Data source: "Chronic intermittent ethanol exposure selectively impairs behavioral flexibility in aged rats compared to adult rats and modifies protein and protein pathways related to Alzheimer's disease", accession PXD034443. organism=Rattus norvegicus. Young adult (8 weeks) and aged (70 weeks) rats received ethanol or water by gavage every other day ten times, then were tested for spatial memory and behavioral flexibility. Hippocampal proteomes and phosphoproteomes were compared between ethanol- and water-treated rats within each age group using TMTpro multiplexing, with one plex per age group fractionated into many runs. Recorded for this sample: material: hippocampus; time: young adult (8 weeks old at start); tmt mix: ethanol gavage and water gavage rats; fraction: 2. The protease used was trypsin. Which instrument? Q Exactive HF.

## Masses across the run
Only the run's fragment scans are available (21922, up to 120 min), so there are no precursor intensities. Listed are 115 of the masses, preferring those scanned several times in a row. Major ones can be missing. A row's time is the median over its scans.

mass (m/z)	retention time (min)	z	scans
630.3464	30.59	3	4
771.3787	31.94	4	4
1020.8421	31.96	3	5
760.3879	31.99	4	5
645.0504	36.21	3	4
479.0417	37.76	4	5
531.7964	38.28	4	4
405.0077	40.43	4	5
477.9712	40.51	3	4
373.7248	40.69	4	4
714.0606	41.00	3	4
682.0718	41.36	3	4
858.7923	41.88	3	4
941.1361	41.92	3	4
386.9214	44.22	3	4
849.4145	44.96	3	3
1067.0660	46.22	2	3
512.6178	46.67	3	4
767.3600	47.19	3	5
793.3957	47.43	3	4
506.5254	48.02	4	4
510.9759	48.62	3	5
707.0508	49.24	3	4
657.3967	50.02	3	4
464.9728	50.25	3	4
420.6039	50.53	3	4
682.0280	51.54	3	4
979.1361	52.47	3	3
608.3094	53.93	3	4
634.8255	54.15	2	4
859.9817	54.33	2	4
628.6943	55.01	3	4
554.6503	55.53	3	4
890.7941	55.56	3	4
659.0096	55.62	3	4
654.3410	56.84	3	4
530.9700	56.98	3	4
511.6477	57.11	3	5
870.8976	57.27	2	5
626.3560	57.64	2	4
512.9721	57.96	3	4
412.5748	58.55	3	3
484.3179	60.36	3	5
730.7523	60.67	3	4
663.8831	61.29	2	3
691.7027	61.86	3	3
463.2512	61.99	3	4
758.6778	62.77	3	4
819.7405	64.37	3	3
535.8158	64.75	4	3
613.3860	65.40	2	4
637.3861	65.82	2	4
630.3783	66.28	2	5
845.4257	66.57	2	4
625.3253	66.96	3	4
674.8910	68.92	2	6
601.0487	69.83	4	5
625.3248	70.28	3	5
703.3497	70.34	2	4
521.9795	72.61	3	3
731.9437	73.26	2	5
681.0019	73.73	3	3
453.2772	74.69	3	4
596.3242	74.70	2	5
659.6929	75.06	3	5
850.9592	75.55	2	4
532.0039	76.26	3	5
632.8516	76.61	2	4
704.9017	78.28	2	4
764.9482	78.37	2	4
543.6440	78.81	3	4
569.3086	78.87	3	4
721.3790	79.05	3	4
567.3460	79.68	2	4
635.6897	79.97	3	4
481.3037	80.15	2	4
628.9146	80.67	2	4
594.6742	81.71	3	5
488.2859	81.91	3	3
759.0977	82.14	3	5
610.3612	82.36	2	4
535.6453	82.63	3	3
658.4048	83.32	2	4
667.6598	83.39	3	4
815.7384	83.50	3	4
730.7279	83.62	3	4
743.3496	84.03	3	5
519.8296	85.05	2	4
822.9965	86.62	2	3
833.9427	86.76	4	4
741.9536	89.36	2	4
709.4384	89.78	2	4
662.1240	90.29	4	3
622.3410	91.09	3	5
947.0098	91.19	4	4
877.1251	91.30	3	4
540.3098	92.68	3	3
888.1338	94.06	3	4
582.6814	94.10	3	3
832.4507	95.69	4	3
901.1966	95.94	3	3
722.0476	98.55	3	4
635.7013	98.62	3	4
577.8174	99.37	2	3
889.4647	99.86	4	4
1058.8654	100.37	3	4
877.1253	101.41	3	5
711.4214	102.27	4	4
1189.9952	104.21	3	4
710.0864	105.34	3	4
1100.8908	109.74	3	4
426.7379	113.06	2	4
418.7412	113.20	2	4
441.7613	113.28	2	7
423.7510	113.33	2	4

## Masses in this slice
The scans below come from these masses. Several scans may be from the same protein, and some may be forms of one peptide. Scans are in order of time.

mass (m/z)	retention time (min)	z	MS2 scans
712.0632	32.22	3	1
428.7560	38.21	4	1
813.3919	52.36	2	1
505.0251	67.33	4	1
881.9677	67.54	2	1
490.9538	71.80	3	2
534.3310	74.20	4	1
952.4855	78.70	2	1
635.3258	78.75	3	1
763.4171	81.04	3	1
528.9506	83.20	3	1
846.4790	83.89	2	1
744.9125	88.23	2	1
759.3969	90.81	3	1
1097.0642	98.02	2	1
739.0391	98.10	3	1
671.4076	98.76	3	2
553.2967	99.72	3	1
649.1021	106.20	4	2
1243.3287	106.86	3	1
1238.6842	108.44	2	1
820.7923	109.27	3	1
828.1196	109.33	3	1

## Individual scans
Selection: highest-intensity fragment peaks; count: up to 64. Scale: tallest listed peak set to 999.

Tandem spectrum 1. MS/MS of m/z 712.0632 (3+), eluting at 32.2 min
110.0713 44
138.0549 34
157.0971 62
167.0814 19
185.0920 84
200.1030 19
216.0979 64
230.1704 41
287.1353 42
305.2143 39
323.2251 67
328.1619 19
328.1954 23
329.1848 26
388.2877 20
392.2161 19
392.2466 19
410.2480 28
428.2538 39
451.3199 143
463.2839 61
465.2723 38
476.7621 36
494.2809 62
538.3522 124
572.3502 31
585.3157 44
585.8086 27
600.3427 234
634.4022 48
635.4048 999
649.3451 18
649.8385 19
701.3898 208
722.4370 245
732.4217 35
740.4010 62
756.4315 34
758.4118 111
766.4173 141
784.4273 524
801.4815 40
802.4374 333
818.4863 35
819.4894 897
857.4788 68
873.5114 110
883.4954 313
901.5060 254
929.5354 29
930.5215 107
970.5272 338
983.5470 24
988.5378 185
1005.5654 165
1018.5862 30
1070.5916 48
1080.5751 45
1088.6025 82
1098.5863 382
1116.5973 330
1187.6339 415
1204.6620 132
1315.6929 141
Peak identities: y(1) +K[TMTpro] (451.3199), y(2) +S (538.3522), y(3) +P (635.4048), y(4) +S (722.4370), y(5) +P (819.4894), y(5)^2+ (410.2480), y(7) +AQ (1018.5862), b(1) +[TMTpro]-S (392.2466), b(2) +A (463.2839), b(3) +H (600.3427), b(4) +T (701.3898), b(5) +T (802.4374), b(6) +V (901.5060), b(7) +S (988.5378), b(8) +Q (1116.5973), b(9) +A (1187.6339), b(10) +Q (1315.6929), y(5)-18 (801.4815), y(6)-18 (929.5354), y(6)-17 (930.5215), y(6)-18^2+ (465.2723), b(5)-18 (784.4273), b(6)-18 (883.4954), b(7)-18 (970.5272), b(8)-18 (1098.5863), b(9)-18^2+ (585.3157), b(9)-17^2+ (585.8086), b(10)-18^2+ (649.3451), b(10)-17^2+ (649.8385), a(3) (572.3502), a(6) (873.5114), a(8) (1088.6025), int PS-28 (157.0971), int PS-18 (167.0814), int PS (185.0920), int QA (200.1030), int SQ (216.0979), int SQA (287.1353), int QAQ (328.1619), immonium H (110.0713), intact tag (305.2143)
Possible identities:
1. [TMTpro]-SAHTTVSQAQPSPSK[TMTpro] (prob. 99%)

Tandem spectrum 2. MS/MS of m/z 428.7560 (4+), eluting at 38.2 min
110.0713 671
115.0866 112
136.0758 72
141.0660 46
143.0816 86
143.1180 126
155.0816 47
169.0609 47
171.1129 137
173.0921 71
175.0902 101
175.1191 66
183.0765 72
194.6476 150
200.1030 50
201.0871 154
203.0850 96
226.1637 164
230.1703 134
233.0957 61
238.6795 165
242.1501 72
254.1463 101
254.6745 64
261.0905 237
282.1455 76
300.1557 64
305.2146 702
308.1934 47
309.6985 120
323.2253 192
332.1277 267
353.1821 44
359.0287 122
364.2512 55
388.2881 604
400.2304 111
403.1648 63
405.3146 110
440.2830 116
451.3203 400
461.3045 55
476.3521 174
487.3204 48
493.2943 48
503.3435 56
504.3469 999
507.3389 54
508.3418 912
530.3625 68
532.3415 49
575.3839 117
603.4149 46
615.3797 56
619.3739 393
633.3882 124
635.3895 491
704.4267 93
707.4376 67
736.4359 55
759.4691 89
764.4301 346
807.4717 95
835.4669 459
Peak identities: y(1) +K[TMTpro] (451.3203), y(1)^2+ (226.1637), y(2) +G (508.3418), y(2)^2+ (254.6745), y(4) +AQ (707.4376), b(2) +K[TMTpro]A (504.3469), b(3) +M (635.3895), b(4) +E (764.4301), b(5) +A (835.4669), y(3)-17 (619.3739), b(2)-17 (487.3204), a(1) (405.3146), a(2) (476.3521), a(4) (736.4359), a(5) (807.4717), int AA-28 (115.0866), int AA (143.0816), int AV-28 (143.1180), int AV (171.1129), int EA-28 (173.0921), int AM-28 (175.0902), int EA-18 (183.0765), int AQ (200.1030), int EA (201.0871), int AM (203.0850), int ME-28 (233.0957), int AVA (242.1501), int ME (261.0905), int EAV-18 (282.1455), int EAV (300.1557), int AME (332.1277), int AMEA (403.1648), intact tag (305.2146)
Possible identities:
1. K[TMTpro]AMEAVAAQGK[TMTpro] (prob. 90%)

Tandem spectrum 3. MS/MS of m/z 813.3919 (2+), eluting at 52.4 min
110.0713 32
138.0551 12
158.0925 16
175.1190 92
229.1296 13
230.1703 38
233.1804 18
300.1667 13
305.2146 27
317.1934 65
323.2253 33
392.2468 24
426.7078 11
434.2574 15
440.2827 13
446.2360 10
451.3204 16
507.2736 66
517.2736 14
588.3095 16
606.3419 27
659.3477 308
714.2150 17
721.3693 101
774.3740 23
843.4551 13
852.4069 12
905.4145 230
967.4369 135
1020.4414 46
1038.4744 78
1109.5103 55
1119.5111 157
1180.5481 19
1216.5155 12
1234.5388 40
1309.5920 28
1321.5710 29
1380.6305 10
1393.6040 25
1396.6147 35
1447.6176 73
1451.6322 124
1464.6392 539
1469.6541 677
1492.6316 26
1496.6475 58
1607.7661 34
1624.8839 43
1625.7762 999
Peak identities: y(1) +R (175.1190), y(3) +AA (317.1934), y(4) +E (446.2360), y(5) +A (517.2736), y(6) +A (588.3095), y(7) +A (659.3477), y(8) +D (774.3740), y(9) +M (905.4145), y(10) +D (1020.4414), y(11) +V (1119.5111), y(12) +D (1234.5388), b(1) +[TMTpro]-S (392.2468), b(2) +D (507.2736), b(3) +V (606.3419), b(4) +D (721.3693), b(5) +M (852.4069), b(6) +D (967.4369), b(7) +A (1038.4744), b(8) +A (1109.5103), b(9) +A (1180.5481), b(10) +E (1309.5920), b(11) +A (1380.6305), y(1)-17 (158.0925), y(2)-17 (229.1296), y(3)-17 (300.1667), precursor (1625.7762), intact tag (305.2146)
Possible identities:
1. [TMTpro]-SDVDMDAAAEAAR (prob. 99%)

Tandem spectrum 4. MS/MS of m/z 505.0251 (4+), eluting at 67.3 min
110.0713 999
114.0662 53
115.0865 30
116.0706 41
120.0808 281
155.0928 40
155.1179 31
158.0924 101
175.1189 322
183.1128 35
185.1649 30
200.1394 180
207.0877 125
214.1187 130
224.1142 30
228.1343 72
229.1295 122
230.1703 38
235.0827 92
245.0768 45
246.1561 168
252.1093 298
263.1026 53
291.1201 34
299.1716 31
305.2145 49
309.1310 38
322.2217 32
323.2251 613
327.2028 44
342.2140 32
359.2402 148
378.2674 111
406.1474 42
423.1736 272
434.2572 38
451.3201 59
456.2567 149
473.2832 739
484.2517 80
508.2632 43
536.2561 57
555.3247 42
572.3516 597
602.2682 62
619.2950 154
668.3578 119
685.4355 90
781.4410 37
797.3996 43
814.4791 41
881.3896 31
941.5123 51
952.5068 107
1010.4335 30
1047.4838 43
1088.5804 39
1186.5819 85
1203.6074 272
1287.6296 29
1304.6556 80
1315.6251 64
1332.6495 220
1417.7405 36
Peak identities: y(1) +R (175.1189), y(2) +A (246.1561), y(3) +I (359.2402), y(4) +N (473.2832), y(5) +V (572.3516), y(6) +I (685.4355), y(7) +E (814.4791), b(6) (941.5123), b(7) +F (1088.5804), b(8) +D (1203.6074), b(9) +E (1332.6495), y(1)-17 (158.0924), y(2)-17 (229.1295), y(3)-17 (342.2140), y(4)-17 (456.2567), y(5)-17 (555.3247), b(8)-17 (1186.5819), b(9)-17 (1315.6251), a(9) (1304.6556), int NI-28 (200.1394), int VN (214.1187), int NI (228.1343), int DE (245.0768), int FD (263.1026), int NIA (299.1716), int IVN (327.2028), immonium H (110.0713), immonium F (120.0808), intact tag (305.2145)
Possible identities:
1. [TMTpro]-HNGNITFDEIVNIAR (prob. 99%)

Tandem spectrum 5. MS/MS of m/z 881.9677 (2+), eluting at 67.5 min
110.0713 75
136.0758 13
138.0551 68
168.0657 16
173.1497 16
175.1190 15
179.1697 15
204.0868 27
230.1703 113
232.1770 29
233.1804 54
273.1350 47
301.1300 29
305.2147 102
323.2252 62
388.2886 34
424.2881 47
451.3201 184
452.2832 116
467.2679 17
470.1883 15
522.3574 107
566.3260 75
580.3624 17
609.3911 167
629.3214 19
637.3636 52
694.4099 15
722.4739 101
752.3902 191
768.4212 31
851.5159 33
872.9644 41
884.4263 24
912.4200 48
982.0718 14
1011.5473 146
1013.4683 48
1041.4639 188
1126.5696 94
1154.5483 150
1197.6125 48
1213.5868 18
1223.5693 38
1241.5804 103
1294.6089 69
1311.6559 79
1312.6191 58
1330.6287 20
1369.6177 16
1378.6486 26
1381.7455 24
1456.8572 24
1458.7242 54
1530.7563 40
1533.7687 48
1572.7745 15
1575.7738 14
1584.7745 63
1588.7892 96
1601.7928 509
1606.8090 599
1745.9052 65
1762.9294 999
Peak identities: y(1) +K[TMTpro] (451.3201), y(2) +A (522.3574), y(3) +S (609.3911), y(4) +L (722.4739), y(5) +E (851.5159), y(6) +C[Carbamidomethyl] (1011.5473), y(7) +D (1126.5696), y(8) +A (1197.6125), y(9) +N (1311.6559), b(1) +[TMTpro]-F (452.2832), b(2) +N (566.3260), b(3) +A (637.3636), b(4) +D (752.3902), b(5) +C[Carbamidomethyl] (912.4200), b(6) +E (1041.4639), b(7) +L (1154.5483), b(8) +S (1241.5804), b(9) +A (1312.6191), b(8)-18 (1223.5693), b(9)-18 (1294.6089), a(1) (424.2881), a(5) (884.4263), a(6) (1013.4683), a(8) (1213.5868), precursor-18^2+ (872.9644), precursor (1762.9294), intact tag (305.2147)
Possible identities:
1. [TMTpro]-FNADC[Carbamidomethyl]ELSAK[TMTpro] (prob. 99%)

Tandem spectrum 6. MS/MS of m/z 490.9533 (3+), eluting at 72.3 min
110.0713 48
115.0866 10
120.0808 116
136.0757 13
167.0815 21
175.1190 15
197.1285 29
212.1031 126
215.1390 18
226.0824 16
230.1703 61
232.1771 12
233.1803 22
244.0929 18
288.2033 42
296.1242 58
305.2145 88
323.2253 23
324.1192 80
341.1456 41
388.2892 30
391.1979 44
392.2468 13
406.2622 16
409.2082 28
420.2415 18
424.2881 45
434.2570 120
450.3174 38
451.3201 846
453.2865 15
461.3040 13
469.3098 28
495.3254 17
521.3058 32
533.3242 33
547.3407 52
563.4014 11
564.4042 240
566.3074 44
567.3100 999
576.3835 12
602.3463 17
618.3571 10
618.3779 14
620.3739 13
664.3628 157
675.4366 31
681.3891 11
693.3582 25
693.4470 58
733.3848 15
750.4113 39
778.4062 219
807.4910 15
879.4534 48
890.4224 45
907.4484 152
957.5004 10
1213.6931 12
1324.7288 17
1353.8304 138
Peak identities: y(1) +K[TMTpro] (451.3201), y(2) +I (564.4042), y(3) +E (693.4470), y(4) +N (807.4910), b(2) +[TMTpro]-FD (567.3100), b(3) +P (664.3628), b(4) +N (778.4062), b(5) +E (907.4484), y(3)-18 (675.4366), b(5)-17 (890.4224), a(1) (424.2881), a(4) (750.4113), a(5) (879.4534), int PN (212.1031), int NE-18 (226.0824), int NE (244.0929), int PNE (341.1456), immonium F (120.0808), intact tag (305.2145)
Possible identities:
1. [TMTpro]-FDPNEIK[TMTpro] (prob. 80%)

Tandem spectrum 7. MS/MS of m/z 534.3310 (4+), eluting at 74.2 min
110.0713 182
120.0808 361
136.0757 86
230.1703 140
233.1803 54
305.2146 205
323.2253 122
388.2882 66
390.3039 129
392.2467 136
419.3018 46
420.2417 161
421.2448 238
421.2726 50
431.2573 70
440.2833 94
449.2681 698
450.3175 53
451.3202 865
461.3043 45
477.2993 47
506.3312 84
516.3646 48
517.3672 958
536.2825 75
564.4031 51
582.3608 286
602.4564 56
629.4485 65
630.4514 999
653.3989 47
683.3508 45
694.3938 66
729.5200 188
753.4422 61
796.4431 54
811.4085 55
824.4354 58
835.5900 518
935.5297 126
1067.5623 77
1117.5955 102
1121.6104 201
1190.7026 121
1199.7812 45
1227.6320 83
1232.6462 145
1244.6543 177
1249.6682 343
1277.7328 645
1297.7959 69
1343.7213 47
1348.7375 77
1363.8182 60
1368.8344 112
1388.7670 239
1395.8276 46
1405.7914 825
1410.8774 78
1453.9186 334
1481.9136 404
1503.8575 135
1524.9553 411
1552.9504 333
Peak identities: y(1) +K[TMTpro] (451.3202), y(2) +M (582.3608), y(3) +A (653.3989), y(7) (935.5297), y(9) +VR (1190.7026), y(10) +S (1277.7328), y(11) +Q (1405.7914), b(2) +[TMTpro]-IV (517.3672), b(3) +L (630.4514), b(4) +V (729.5200), b(8) (1199.7812), b(11) +PGG (1410.8774), b(12) +A (1481.9136), b(13) +A (1552.9504), y(11)-17 (1388.7670), y(11)-18^2+ (694.3938), a(1) (390.3039), a(3) (602.4564), a(12) (1453.9186), a(13) (1524.9553), intact tag (305.2146)
Possible identities:
1. [TMTpro]-IVLVQSVRPGGAAMK[TMTpro] (prob. 99%)

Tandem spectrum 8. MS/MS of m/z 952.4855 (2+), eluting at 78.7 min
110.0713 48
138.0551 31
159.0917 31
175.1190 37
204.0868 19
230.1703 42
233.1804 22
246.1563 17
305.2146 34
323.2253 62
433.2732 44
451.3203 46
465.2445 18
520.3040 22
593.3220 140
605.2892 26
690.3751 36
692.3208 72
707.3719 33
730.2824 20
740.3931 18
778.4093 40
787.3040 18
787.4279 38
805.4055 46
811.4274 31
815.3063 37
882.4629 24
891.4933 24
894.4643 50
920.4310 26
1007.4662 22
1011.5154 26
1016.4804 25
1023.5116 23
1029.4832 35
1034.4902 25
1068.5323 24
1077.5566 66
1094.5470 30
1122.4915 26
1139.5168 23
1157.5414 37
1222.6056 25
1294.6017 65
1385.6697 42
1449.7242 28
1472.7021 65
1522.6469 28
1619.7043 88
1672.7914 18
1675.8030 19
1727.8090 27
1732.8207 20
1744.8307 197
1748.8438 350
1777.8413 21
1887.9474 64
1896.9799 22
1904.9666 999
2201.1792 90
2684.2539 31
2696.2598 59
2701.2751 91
Peak identities: y(1) +R (175.1190), b(1) +[TMTpro]-Q (433.2732), b(2) +S (520.3040), b(4) +YQ (811.4274), b(5) +A (882.4629), b(6) +E (1011.5154), b(7) +G (1068.5323), immonium W (159.0917), intact tag (305.2146)
Possible identities:
1. [TMTpro]-QSYQAEGWQVFTR (prob. 90%)

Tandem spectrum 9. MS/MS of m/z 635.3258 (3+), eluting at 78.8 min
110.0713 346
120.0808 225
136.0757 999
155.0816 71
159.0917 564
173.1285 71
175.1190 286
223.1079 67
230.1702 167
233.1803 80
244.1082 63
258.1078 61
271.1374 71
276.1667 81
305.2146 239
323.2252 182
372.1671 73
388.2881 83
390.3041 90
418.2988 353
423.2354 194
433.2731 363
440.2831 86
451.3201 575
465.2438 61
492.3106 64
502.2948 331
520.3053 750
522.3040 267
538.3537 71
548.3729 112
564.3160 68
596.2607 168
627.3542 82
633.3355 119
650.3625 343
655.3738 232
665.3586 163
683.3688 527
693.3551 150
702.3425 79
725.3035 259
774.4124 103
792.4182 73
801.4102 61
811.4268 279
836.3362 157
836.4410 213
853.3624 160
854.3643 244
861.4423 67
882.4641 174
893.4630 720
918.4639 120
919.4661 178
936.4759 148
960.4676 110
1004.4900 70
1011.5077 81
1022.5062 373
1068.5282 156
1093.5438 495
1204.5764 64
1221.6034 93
Same neutral mass as scan 8, at another charge and at about the same time. The peaks in common include that scan's b(1), b(2), b(4), b(5), b(6), b(7) and y(1).
Peak identities: y(1) +R (175.1190), y(2) +T (276.1667), y(3) +F (423.2354), y(4) +V (522.3040), y(5) +Q (650.3625), y(6) +W (836.4410), y(7) +G (893.4630), y(8) +E (1022.5062), y(9) +A (1093.5438), y(10) +Q (1221.6034), b(1) +[TMTpro]-Q (433.2731), b(2) +S (520.3053), b(3) +Y (683.3688), b(4) +Q (811.4268), b(5) +A (882.4641), b(6) +E (1011.5077), b(7) +G (1068.5282), y(5)-17 (633.3355), y(8)-18 (1004.4900), y(10)-17 (1204.5764), b(2)-18 (502.2948), b(3)-18 (665.3586), a(2) (492.3106), a(3) (655.3738), int GW (244.1082), int AEG (258.1078), int GWQ (372.1671), immonium F (120.0808), immonium Y (136.0757), immonium W (159.0917), intact tag (305.2146)
Possible identities:
1. [TMTpro]-QSYQAEGWQVFTR (prob. 99%)

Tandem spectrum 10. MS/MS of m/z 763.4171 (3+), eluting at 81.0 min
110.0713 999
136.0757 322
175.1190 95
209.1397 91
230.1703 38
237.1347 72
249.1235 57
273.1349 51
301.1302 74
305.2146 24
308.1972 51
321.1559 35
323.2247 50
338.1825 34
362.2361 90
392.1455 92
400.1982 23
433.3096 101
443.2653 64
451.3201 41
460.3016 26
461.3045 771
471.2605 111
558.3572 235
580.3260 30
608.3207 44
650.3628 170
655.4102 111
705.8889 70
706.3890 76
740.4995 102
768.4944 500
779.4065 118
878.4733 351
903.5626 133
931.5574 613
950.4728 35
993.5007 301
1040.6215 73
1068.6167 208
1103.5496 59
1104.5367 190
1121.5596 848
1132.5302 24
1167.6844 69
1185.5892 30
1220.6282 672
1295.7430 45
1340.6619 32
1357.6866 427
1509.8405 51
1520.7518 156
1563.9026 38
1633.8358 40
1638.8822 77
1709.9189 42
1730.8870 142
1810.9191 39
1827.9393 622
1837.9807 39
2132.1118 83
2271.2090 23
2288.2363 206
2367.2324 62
Peak identities: y(1) +R (175.1190), y(2) +Y (338.1825), y(5) +AQI (650.3628), y(6) +E (779.4065), y(7) +V (878.4733), y(8) +D (993.5007), y(9) +Q (1121.5596), y(10) +V (1220.6282), y(11) +H (1357.6866), y(12) +Y (1520.7518), y(13) +L (1633.8358), y(14) +P (1730.8870), y(15) +P (1827.9393), b(1) +[TMTpro]-G (362.2361), b(2) +V (461.3045), b(3) +P (558.3572), b(4) +P (655.4102), b(5) +L (768.4944), b(6) +Y (931.5574), b(7) +H (1068.6167), b(8) +V (1167.6844), b(9) +Q (1295.7430), b(10)^2+ +D (705.8889), b(11) +V (1509.8405), b(12) +E (1638.8822), b(13) +A (1709.9189), b(14) +Q (1837.9807), y(2)-17 (321.1559), y(9)-18 (1103.5496), y(9)-17 (1104.5367), y(11)-17 (1340.6619), y(15)-17 (1810.9191), a(2) (433.3096), a(5) (740.4995), a(6) (903.5626), a(7) (1040.6215), precursor (2288.2363), int HV-28 (209.1397), int HV (237.1347), int YH-28 (273.1349), int YH (301.1302), int PPL (308.1972), int YHV (400.1982), int PPLY (471.2605), int PPLYH (608.3207), immonium H (110.0713), immonium Y (136.0757), intact tag (305.2146), b(10)^2+ isotope (706.3890)
Possible identities:
1. [TMTpro]-GVPPLYHVQDVEAQIYR (prob. 99%)

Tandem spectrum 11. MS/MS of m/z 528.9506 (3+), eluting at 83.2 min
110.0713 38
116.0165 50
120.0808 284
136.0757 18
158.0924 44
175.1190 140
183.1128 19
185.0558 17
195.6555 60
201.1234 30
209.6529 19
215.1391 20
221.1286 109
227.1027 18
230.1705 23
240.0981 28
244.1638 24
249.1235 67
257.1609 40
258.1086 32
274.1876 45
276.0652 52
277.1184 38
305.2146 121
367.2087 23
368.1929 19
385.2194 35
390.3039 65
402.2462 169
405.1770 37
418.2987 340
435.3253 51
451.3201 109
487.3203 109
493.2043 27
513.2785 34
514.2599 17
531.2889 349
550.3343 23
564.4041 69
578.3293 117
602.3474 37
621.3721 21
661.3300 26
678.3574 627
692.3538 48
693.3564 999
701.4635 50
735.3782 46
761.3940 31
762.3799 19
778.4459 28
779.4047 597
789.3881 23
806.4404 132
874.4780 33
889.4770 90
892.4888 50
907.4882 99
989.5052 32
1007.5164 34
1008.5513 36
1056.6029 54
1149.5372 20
Peak identities: y(1) +R (175.1190), y(2) +V (274.1876), y(3) +Q (402.2462), y(4) +E (531.2889), y(5) +F (678.3574), y(6) +T (779.4047), y(7) +L (892.4888), y(8) +D (1007.5164), b(1) +[TMTpro]-L (418.2987), b(2) +C[Carbamidomethyl] (578.3293), b(3) +D (693.3564), b(4) +L (806.4404), b(5) +T (907.4882), y(1)-17 (158.0924), y(2)-17 (257.1609), y(3)-17 (385.2194), y(4)-18 (513.2785), y(4)-17 (514.2599), y(5)-17 (661.3300), y(6)-18 (761.3940), y(6)-17 (762.3799), y(7)-18 (874.4780), y(8)-18 (989.5052), y(9)-18 (1149.5372), b(5)-18 (889.4770), a(1) (390.3039), a(2) (550.3343), a(4) (778.4459), int LT (215.1391), int TF-28 (221.1286), int EQ-18 (240.0981), int TF (249.1235), int EQ (258.1086), int C[Carbamidomethyl]D (276.0652), int FE (277.1184), int FEQ (405.1770), immonium F (120.0808), intact tag (305.2146)
Possible identities:
1. [TMTpro]-LC[Carbamidomethyl]DLTFEQVR (prob. 99%)

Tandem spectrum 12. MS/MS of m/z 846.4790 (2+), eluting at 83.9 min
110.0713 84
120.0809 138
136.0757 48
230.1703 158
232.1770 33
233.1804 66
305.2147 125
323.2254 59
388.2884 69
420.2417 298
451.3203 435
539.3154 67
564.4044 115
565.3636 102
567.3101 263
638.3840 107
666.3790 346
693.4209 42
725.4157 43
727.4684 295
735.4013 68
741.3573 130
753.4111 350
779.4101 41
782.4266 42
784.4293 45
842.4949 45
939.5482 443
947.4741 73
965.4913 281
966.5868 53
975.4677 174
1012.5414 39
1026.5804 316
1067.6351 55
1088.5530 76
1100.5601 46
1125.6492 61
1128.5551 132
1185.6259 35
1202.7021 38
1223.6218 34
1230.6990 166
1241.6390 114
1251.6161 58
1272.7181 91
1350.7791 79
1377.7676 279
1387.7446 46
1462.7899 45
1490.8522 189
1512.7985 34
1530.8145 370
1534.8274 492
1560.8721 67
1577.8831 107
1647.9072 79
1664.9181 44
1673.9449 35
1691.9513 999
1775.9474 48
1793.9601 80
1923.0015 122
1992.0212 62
Peak identities: y(1) +K[TMTpro] (451.3203), y(2) +L (564.4044), y(3) +Y (727.4684), y(4) +D (842.4949), y(5) +P (939.5482), y(6) +S (1026.5804), y(7) +V (1125.6492), y(8) +F (1272.7181), b(1) +[TMTpro]-D (420.2417), b(2) +F (567.3101), b(3) +V (666.3790), b(4) +S (753.4111), b(6) +PD (965.4913), b(7) +Y (1128.5551), b(8) +L (1241.6390), b(4)-18 (735.4013), b(6)-18 (947.4741), b(8)-18 (1223.6218), a(2) (539.3154), a(3) (638.3840), a(4) (725.4157), a(7) (1100.5601), precursor (1691.9513), immonium F (120.0809), immonium Y (136.0757), intact tag (305.2147)
Possible identities:
1. [TMTpro]-DFVSPDYLK[TMTpro] (prob. 99%)

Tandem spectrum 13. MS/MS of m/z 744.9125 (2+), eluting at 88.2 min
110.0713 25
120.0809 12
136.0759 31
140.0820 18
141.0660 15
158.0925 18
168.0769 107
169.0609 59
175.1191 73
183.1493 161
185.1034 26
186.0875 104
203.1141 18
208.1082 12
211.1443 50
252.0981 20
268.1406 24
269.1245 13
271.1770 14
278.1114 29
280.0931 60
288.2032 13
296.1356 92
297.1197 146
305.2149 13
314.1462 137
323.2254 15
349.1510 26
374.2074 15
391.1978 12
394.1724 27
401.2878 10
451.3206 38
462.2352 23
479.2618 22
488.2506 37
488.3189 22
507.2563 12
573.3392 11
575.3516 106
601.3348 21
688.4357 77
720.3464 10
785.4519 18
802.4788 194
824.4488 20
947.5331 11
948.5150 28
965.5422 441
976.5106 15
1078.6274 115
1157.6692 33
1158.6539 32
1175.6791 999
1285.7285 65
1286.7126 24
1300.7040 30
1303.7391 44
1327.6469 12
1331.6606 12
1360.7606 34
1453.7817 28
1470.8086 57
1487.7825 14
Peak identities: none made
Possible identities: unidentified

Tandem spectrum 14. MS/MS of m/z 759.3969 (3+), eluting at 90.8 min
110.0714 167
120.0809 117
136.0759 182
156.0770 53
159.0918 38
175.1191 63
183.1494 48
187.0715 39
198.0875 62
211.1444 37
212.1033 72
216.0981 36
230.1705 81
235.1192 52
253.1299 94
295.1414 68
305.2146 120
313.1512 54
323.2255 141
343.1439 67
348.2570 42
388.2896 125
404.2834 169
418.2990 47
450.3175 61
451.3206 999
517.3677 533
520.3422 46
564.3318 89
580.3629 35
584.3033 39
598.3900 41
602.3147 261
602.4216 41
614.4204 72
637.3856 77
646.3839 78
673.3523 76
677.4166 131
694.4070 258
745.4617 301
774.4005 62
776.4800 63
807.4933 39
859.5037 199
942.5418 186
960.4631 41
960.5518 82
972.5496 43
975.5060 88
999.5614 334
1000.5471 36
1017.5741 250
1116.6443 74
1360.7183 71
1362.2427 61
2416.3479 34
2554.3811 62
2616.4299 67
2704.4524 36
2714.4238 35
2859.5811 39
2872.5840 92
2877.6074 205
Peak identities: y(1) +K[TMTpro] (451.3206), y(2) +C[Trioxidation] (602.3147), y(3) +A (673.3523), y(4) +T (774.4005), y(6) +GE (960.4631), b(1) +[TMTpro]-V (404.2834), b(2) +L (517.3677), b(3) +P (614.4204), b(4) +M (745.4617), b(5) +N (859.5037), b(6) +T (960.5518), b(7) +G (1017.5741), b(8) +V (1116.6443), y(2)-18 (584.3033), b(6)-18 (942.5418), b(7)-18 (999.5614), b(7)-17 (1000.5471), int LP-28 (183.1494), int GE (187.0715), int NT-18 (198.0875), int LP (211.1444), int NT (216.0981), int PMN (343.1439), intact tag (305.2146)
Possible identities:
1. [TMTpro]-VLPMNTGVEAGETAC[Trioxidation]K[TMTpro] (prob. 90%)

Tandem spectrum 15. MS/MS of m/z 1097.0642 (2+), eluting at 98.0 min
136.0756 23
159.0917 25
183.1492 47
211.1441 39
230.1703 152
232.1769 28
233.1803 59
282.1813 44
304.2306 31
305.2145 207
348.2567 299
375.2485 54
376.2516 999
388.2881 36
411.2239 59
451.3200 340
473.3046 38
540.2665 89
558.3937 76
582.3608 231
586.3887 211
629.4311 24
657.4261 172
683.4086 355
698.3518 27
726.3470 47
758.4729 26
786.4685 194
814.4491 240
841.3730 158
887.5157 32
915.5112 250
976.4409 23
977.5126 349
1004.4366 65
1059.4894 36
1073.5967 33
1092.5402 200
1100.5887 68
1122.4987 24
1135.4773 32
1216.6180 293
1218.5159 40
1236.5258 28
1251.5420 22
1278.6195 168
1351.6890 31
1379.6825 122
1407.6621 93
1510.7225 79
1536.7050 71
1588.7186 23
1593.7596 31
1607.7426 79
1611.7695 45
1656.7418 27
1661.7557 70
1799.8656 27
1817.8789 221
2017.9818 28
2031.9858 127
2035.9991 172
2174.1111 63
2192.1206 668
Peak identities: y(1) +K[TMTpro] (451.3200), y(2) +M (582.3608), y(3) +T (683.4086), y(4) +M (814.4491), y(5) +Y (977.5126), y(6) +D (1092.5402), y(7) +W (1278.6195), y(8) +E (1407.6621), y(9) +E (1536.7050), y(10) +A (1607.7426), y(12) +PL (1817.8789), b(1) +[TMTpro]-A (376.2516), b(2) +P (473.3046), b(3) +L (586.3887), b(4) +A (657.4261), b(5) +E (786.4685), b(6) +E (915.5112), b(8) +WD (1216.6180), b(9) +Y (1379.6825), b(10) +M (1510.7225), b(11) +T (1611.7695), y(12)-18 (1799.8656), b(11)-18 (1593.7596), a(1) (348.2567), a(3) (558.3937), a(4) (629.4311), a(5) (758.4729), a(6) (887.5157), a(9) (1351.6890), int PL-28 (183.1492), int PL (211.1441), int PLA (282.1813), int PLAE (411.2239), int PLAEE (540.2665), int PLAEEW (726.3470), immonium Y (136.0756), immonium W (159.0917), intact tag (305.2145)
Possible identities:
1. [TMTpro]-APLAEEWDYMTMK[TMTpro] (prob. 99%)

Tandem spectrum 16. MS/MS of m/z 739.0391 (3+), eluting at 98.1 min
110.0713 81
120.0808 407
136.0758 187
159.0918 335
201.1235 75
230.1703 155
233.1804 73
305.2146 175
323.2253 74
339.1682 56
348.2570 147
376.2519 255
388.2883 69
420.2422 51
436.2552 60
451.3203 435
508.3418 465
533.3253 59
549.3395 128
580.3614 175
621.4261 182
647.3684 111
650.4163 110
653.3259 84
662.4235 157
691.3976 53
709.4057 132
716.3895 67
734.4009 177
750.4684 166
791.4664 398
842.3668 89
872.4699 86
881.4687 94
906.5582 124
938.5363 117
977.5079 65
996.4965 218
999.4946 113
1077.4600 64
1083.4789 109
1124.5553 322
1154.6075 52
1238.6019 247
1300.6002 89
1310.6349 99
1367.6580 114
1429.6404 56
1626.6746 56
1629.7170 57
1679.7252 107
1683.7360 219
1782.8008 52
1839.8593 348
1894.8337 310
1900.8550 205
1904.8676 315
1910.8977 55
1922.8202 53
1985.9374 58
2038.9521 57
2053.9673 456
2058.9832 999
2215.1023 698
Relative to scan 15, the neutral mass is about 21.98 Da heavier. The peaks in common include scan 15's b(1), y(1) and y(5). Shifted by that mass: that scan's b(8) to 1238.6019, y(7) to 1300.6002, y(8) to 1429.6404, y(10) to 1629.7170, y(12) to 1839.8593.
Peak identities: y(1) +K[TMTpro] (451.3203), y(5) (977.5079), y(7) +WD[Cation:Na] (1300.6002), y(8) +E (1429.6404), y(10) +AE (1629.7170), y(12) +PL (1839.8593), b(1) +[TMTpro]-A (376.2519), b(8) (1238.6019), a(1) (348.2570), precursor (2215.1023), immonium Y (136.0758), immonium W (159.0918), intact tag (305.2146)
Possible identities:
1. [TMTpro]-APLAEEWDYMTMK[TMTpro] plus a sodium ion in place of a proton (+21.982 Da), site not determined (prob. 90%)

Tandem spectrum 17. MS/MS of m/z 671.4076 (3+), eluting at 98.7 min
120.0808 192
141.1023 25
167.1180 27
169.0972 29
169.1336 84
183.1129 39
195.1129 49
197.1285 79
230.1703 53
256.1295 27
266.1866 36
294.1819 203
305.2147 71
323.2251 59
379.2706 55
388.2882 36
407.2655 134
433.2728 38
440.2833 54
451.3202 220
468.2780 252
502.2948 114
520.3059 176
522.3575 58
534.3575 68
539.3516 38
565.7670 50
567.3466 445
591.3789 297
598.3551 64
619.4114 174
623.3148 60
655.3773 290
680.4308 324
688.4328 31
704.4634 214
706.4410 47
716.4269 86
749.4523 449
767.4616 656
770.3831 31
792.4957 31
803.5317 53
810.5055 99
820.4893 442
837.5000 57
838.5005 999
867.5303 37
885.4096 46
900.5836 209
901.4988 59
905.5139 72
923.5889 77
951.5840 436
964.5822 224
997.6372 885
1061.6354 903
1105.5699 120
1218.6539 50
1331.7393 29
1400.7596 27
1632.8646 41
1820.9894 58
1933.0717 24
Peak identities: y(1) +K[TMTpro] (451.3202), y(2) +M[Oxidation] (598.3551), y(3) +G (655.3773), y(5) +VL (867.5303), y(6) +P (964.5822), y(7) +P (1061.6354), b(1) +[TMTpro]-Y (468.2780), b(2) +V (567.3466), b(3) +I (680.4308), b(4) +S (767.4616), b(5) +A (838.5005), b(6) +I (951.5840), y(2)-64 (534.3575), y(3)-64 (591.3789), y(4)-64 (704.4634), y(5)-64 (803.5317), y(6)-64 (900.5836), y(7)-64 (997.6372), b(4)-18 (749.4523), b(5)-18 (820.4893), a(1) (440.2833), a(2) (539.3516), a(5) (810.5055), a(6) (923.5889), int PP-28 (167.1180), int PV-28 (169.1336), int PP (195.1129), int PV (197.1285), int PPV (294.1819), int IPPV (407.2655), intact tag (305.2147)
Possible identities:
1. [TMTpro]-YVISAIPPVLGM[Oxidation]K[TMTpro] (prob. 99%)

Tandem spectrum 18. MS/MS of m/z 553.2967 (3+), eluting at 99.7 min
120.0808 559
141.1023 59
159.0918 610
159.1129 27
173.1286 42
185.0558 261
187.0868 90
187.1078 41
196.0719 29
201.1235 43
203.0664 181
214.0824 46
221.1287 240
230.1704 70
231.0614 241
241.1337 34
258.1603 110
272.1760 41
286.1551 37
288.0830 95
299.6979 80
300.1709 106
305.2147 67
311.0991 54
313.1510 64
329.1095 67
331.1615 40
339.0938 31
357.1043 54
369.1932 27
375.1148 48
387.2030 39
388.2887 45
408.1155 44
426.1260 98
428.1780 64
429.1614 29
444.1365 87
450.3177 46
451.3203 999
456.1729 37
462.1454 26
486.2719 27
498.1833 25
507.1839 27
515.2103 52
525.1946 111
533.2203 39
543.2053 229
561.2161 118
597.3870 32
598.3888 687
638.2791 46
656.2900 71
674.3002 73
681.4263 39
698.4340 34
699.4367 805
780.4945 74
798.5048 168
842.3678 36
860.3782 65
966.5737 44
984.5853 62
Peak identities: y(1) +K[TMTpro] (451.3203), y(2) +F (598.3888), y(2)^2+ (299.6979), y(3) +T (699.4367), y(4) +V (798.5048), y(5) +W (984.5853), b(2) +DD (231.0614), b(3) +G (288.0830), b(4) +S (375.1148), b(5) +S (462.1454), b(6) +V (561.2161), b(7) +I (674.3002), b(8) +W (860.3782), y(3)-18 (681.4263), y(4)-18 (780.4945), y(5)-18 (966.5737), b(4)-18 (357.1043), b(5)-18 (444.1365), b(6)-18 (543.2053), b(7)-18 (656.2900), b(8)-18 (842.3678), a(2) (203.0664), a(6) (533.2203), int SV-28 (159.1129), int VT-28 (173.1286), int SV (187.1078), int VT (201.1235), int WV-28 (258.1603), int IW-28 (272.1760), int WV (286.1551), int IW (300.1709), int GSSV (331.1615), int WVT-18 (369.1932), int WVT (387.2030), int SVIW (486.2719), immonium F (120.0808), immonium W (159.0918), intact tag (305.2147)
Possible identities:
1. DDGSSVIWVTFK[TMTpro] (prob. 99%)

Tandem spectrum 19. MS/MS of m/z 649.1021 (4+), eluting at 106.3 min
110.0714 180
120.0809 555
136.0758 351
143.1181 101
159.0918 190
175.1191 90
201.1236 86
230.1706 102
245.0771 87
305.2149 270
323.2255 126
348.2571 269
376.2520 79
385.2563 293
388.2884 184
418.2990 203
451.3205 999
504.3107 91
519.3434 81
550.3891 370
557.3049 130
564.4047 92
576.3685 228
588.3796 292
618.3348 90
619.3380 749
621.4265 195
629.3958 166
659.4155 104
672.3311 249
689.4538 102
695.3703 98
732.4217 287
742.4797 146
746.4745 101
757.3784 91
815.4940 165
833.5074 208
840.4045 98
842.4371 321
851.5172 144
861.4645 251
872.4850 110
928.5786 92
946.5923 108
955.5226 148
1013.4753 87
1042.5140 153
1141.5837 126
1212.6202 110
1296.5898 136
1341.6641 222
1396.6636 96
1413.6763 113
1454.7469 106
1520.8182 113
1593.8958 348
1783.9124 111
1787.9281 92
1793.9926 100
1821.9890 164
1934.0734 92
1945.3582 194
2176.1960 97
Peak identities: y(1) +R (175.1191), y(3) +PL (385.2563), y(5) +GD (557.3049), y(6) +D (672.3311), y(8) +GL (842.4371), y(9) +L (955.5226), b(2) +[TMTpro]-TL (519.3434), b(3) +G (576.3685), b(4) +L (689.4538), b(5) +G (746.4745), b(6) +S (833.5074), b(7) +L (946.5923), b(6)-18 (815.4940), b(7)-18 (928.5786), immonium Y (136.0758), intact tag (305.2149)
Possible identities:
1. [TMTpro]-TLGLGSLYGENDLLGLDGDPLR picked at isotope +1 (prob. 98%)

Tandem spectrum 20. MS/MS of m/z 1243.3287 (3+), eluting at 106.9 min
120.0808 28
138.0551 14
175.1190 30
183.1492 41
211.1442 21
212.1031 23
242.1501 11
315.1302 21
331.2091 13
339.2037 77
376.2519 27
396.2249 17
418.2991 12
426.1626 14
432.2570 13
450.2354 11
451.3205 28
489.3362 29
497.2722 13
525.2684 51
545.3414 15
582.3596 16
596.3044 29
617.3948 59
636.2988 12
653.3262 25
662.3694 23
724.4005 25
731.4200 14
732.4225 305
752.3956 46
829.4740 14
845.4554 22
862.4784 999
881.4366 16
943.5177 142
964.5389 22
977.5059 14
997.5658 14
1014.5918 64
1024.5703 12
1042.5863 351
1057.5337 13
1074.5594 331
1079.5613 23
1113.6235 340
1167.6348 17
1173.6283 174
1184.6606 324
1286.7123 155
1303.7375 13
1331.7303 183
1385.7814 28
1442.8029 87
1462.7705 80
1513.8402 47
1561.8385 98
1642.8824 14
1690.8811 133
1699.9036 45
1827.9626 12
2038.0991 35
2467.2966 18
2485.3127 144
Peak identities: y(1) +R (175.1190), y(3) +GV (331.2091), y(4) +T (432.2570), y(5) +L (545.3414), y(8) +PGY (862.4784), y(9) +D (977.5059), y(10) +P (1074.5594), y(11) +V (1173.6283), y(12) +I (1286.7123), y(13) +V (1385.7814), y(14) +G (1442.8029), y(15) +A (1513.8402), y(16) +E (1642.8824), y(17) +G (1699.9036), y(18) +Q (1827.9626), y(20) +PI (2038.0991), b(1) +[TMTpro]-A (376.2519), b(2) +L (489.3362), b(3) +Q (617.3948), b(4) +D (732.4225), b(5) +P (829.4740), b(6) +N (943.5177), b(7) +V (1042.5863), b(8) +A (1113.6235), b(9) +A (1184.6606), b(10) +F (1331.7303), b(11) +M (1462.7705), b(12) +V (1561.8385), b(13) +E (1690.8811), y(8)-17 (845.4554), y(10)-17 (1057.5337), b(7)-18 (1024.5703), b(9)-17 (1167.6348), a(7) (1014.5918), a(10) (1303.7375), int PI-28 (183.1492), int PI (211.1442), int PN (212.1031), int LQ (242.1501), int QGE (315.1302), int PIQ (339.2037), int PIQG (396.2249), int PIQGE (525.2684), int PIQGEA (596.3044), immonium F (120.0808)
Possible identities:
1. [TMTpro]-ALQDPNVAAFMVEPIQGEAGVIVPDPGYLTGVR (prob. 99%)

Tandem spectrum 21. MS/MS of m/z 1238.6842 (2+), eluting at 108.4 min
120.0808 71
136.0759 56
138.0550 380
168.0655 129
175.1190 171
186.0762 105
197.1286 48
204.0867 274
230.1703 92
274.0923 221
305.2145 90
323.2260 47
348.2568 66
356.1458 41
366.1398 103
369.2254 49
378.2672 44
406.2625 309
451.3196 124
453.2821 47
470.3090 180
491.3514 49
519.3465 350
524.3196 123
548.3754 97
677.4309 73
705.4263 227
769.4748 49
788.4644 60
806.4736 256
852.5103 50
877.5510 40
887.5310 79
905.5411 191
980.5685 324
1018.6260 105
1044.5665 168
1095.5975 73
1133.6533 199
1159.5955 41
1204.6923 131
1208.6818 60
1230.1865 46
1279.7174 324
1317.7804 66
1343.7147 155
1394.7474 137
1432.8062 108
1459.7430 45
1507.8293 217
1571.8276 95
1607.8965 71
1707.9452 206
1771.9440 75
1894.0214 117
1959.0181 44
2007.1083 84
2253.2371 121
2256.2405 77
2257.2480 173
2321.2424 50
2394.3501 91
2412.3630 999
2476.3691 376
Peak identities: y(1) +R (175.1190), y(4) +PVV (470.3090), y(6) +WL (769.4748), y(8) +QM[Oxidation] (1044.5665), y(9) +D (1159.5955), y(11) +AI (1343.7147), y(13) +LD (1571.8276), y(15) +TV (1771.9440), b(1) +[TMTpro]-T (406.2625), b(2) +L (519.3465), b(3) +W (705.4263), b(4) +T (806.4736), b(5) +V (905.5411), b(6) +L (1018.6260), b(7) +D (1133.6533), b(8) +A (1204.6923), b(9) +I (1317.7804), b(10) +D (1432.8062), y(4)-17 (453.2821), y(7)-64 (852.5103), y(8)-64 (980.5685), y(9)-64 (1095.5975), y(10)-64 (1208.6818), y(11)-64 (1279.7174), y(12)-64 (1394.7474), y(13)-64 (1507.8293), y(15)-64 (1707.9452), y(16)-64 (1894.0214), y(17)-64 (2007.1083), b(4)-18 (788.4644), b(5)-18 (887.5310), a(1) (378.2672), a(2) (491.3514), a(3) (677.4309), a(5) (877.5510), precursor (2476.3691), intact tag (305.2145)
Possible identities:
1. [TMTpro]-TLWTVLDAIDQM[Oxidation]WLPVVR (prob. 99%)

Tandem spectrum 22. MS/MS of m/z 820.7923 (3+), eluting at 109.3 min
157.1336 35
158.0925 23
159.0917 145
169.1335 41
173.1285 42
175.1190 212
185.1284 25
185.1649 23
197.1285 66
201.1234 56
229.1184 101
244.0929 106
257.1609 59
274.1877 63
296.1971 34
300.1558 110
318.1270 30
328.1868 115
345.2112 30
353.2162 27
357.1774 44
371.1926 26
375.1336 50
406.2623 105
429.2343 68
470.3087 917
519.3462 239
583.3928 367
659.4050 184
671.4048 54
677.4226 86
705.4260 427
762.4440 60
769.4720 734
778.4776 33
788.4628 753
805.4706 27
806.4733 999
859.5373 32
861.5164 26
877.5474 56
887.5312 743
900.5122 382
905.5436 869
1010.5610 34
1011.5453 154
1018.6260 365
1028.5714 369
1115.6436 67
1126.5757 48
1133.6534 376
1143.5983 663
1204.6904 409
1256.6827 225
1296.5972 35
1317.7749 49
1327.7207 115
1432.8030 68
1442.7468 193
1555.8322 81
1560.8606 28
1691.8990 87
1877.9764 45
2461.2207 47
Relative to scan 21, the neutral mass is about 16.00 Da lighter. The peaks in common include that scan's b(6), b(7), b(8), b(9), b(10), y(1), y(4) and y(6). Moved by the same mass: scan 21's y(8) to 1028.5714, y(9) to 1143.5983, y(11) to 1327.7207, y(13) to 1555.8322.
Peak identities: y(1) +R (175.1190), y(2) +V (274.1877), y(4) +PV (470.3087), y(5) +L (583.3928), y(6) +W (769.4720), y(7) +M (900.5122), y(8) +Q (1028.5714), y(9) +D (1143.5983), y(10) +I (1256.6827), y(11) +A (1327.7207), y(12) +D (1442.7468), y(13) +L (1555.8322), b(1) +[TMTpro]-T (406.2623), b(2) +L (519.3462), b(3) +W (705.4260), b(4) +T (806.4733), b(5) +V (905.5436), b(6) +L (1018.6260), b(7) +D (1133.6534), b(8) +A (1204.6904), b(9) +I (1317.7749), b(10) +D (1432.8030), b(11) +Q (1560.8606), b(12) +M (1691.8990), b(13) +W (1877.9764), y(1)-17 (158.0925), y(2)-17 (257.1609), y(8)-17 (1011.5453), y(9)-17 (1126.5757), b(4)-18 (788.4628), b(5)-18 (887.5312), b(7)-18 (1115.6436), a(4) (778.4776), a(5) (877.5474), int AI-28 (157.1336), int PV-28 (169.1335), int TV-28 (173.1285), int AI (185.1284), int PV (197.1285), int TV (201.1234), int LD (229.1184), int DQ (244.0929), int PVV (296.1971), int LDA (300.1558), int MW (318.1270), int VLD (328.1868), int IDQ (357.1774), int DQM (375.1336), int TVLD (429.2343), immonium W (159.0917)
Possible identities:
1. [TMTpro]-TLWTVLDAIDQMWLPVVR (prob. 99%)

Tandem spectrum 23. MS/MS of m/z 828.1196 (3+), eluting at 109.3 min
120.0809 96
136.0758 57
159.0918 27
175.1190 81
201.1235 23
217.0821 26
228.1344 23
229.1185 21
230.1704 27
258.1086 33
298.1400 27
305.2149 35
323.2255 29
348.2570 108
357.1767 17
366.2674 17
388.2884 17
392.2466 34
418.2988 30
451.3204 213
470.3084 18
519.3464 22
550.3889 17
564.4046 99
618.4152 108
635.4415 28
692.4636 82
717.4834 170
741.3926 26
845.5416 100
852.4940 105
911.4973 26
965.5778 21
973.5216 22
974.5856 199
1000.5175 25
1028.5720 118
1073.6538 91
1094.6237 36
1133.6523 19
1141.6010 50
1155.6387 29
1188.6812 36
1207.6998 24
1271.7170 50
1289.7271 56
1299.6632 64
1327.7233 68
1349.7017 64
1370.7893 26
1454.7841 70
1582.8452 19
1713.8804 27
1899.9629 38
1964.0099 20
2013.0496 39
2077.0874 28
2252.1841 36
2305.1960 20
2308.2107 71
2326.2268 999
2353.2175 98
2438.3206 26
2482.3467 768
Peak identities: y(1) +R (175.1190), y(4) +PVV (470.3084), y(8) (1028.5720), y(11) +AID (1327.7233), y(16) (1964.0099), y(17) +L (2077.0874), b(2) +[TMTpro]-TL (519.3464), b(7) (1155.6387), b(10) +AID (1454.7841), b(11) +Q (1582.8452), b(12) +M (1713.8804), b(13) +W (1899.9629), b(14) +L (2013.0496), precursor (2482.3467), immonium W (159.0918), intact tag (305.2149)
Possible identities:
1. [TMTpro]-TLWTVLDAIDQMWLPVVR with a sodium ion in place of a proton (+21.982 Da) (unlocalised) (prob. 40%)

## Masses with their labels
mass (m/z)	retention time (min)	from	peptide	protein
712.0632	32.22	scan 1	[TMTpro]-SAHTTVSQAQPSPSK[TMTpro]	Nckipsd
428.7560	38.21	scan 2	K[TMTpro]AMEAVAAQGK[TMTpro]	Pgam1 (or a close relative)
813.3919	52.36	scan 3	[TMTpro]-SDVDMDAAAEAAR	Arhgef11
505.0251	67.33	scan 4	[TMTpro]-HNGNITFDEIVNIAR	Rpl12
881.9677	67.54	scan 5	[TMTpro]-FNADC[Carbamidomethyl]ELSAK[TMTpro]	Mtx3
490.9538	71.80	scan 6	[TMTpro]-FDPNEIK[TMTpro] (uncertain)	Rpl12, if the peptide is right
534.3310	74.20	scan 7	[TMTpro]-IVLVQSVRPGGAAMK[TMTpro]	Arhgef11
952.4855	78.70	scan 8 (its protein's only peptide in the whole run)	[TMTpro]-QSYQAEGWQVFTR	Slc25a29 (rests on one peptide)
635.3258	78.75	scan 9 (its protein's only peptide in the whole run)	[TMTpro]-QSYQAEGWQVFTR	Slc25a29 (rests on one peptide)
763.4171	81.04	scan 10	[TMTpro]-GVPPLYHVQDVEAQIYR	Mtx3
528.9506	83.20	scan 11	[TMTpro]-LC[Carbamidomethyl]DLTFEQVR	Gde1
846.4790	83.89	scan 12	[TMTpro]-DFVSPDYLK[TMTpro]	Gde1
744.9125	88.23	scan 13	unknown	-
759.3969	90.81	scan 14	[TMTpro]-VLPMNTGVEAGETAC[Trioxidation]K[TMTpro]	Oat
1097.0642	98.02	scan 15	[TMTpro]-APLAEEWDYMTMK[TMTpro]	Maob
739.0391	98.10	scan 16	[TMTpro]-APLAEEWDYMTMK[TMTpro] with a sodium ion in place of a proton (+21.982 Da); the site is not settled	Maob
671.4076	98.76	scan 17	[TMTpro]-YVISAIPPVLGM[Oxidation]K[TMTpro]	Maob
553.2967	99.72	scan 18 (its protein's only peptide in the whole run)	DDGSSVIWVTFK[TMTpro]	Cotl1 (rests on one peptide)
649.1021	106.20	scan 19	[TMTpro]-TLGLGSLYGENDLLGLDGDPLR picked at isotope +1	Arhgef11
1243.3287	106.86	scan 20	[TMTpro]-ALQDPNVAAFMVEPIQGEAGVIVPDPGYLTGVR	Oat
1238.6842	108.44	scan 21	[TMTpro]-TLWTVLDAIDQM[Oxidation]WLPVVR	Pgam1
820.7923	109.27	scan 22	[TMTpro]-TLWTVLDAIDQMWLPVVR	Pgam1
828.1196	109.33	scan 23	[TMTpro]-TLWTVLDAIDQMWLPVVR with a sodium ion in place of a proton (+21.982 Da) (unlocalised) (only a guess)	Pgam1, if the peptide is right

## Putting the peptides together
- Scans 2, 21 and 22: 2 peptides of Phosphoglycerate mutase 1 (Pgam1, P25113). These scans cover residues 66-83 and 241-251 of its 254 residues. 1 of the peptides could also come from a close relative. Scan 23 may belong here too.
- Scans 3, 7 and 19: 3 peptides of Rho guanine nucleotide exchange factor 11 (Arhgef11, Q9ES67). These scans cover residues 83-97, 441-462 and 643-655 of its 1527 residues.
- Scans 5 and 10: 2 peptides of Metaxin (Mtx3, A0ABK0LPS2). These scans cover residues 78-87 and 155-171 of its 311 residues.
- Scans 11 and 12: 2 peptides of Glycerophosphodiester phosphodiesterase 1 (Gde1, Q9JL55). These scans cover residues 126-135 and 279-287 of its 331 residues.
- Scans 14 and 20: 2 peptides of Ornithine aminotransferase, mitochondrial (Oat, P04182). These scans cover residues 136-151 and 218-250 of its 439 residues.
- Scans 15, 16 and 17: 2 peptides of Amine oxidase [flavin-containing] B (Maob, P19643). These scans cover residues 137-149 and 259-271 of its 520 residues.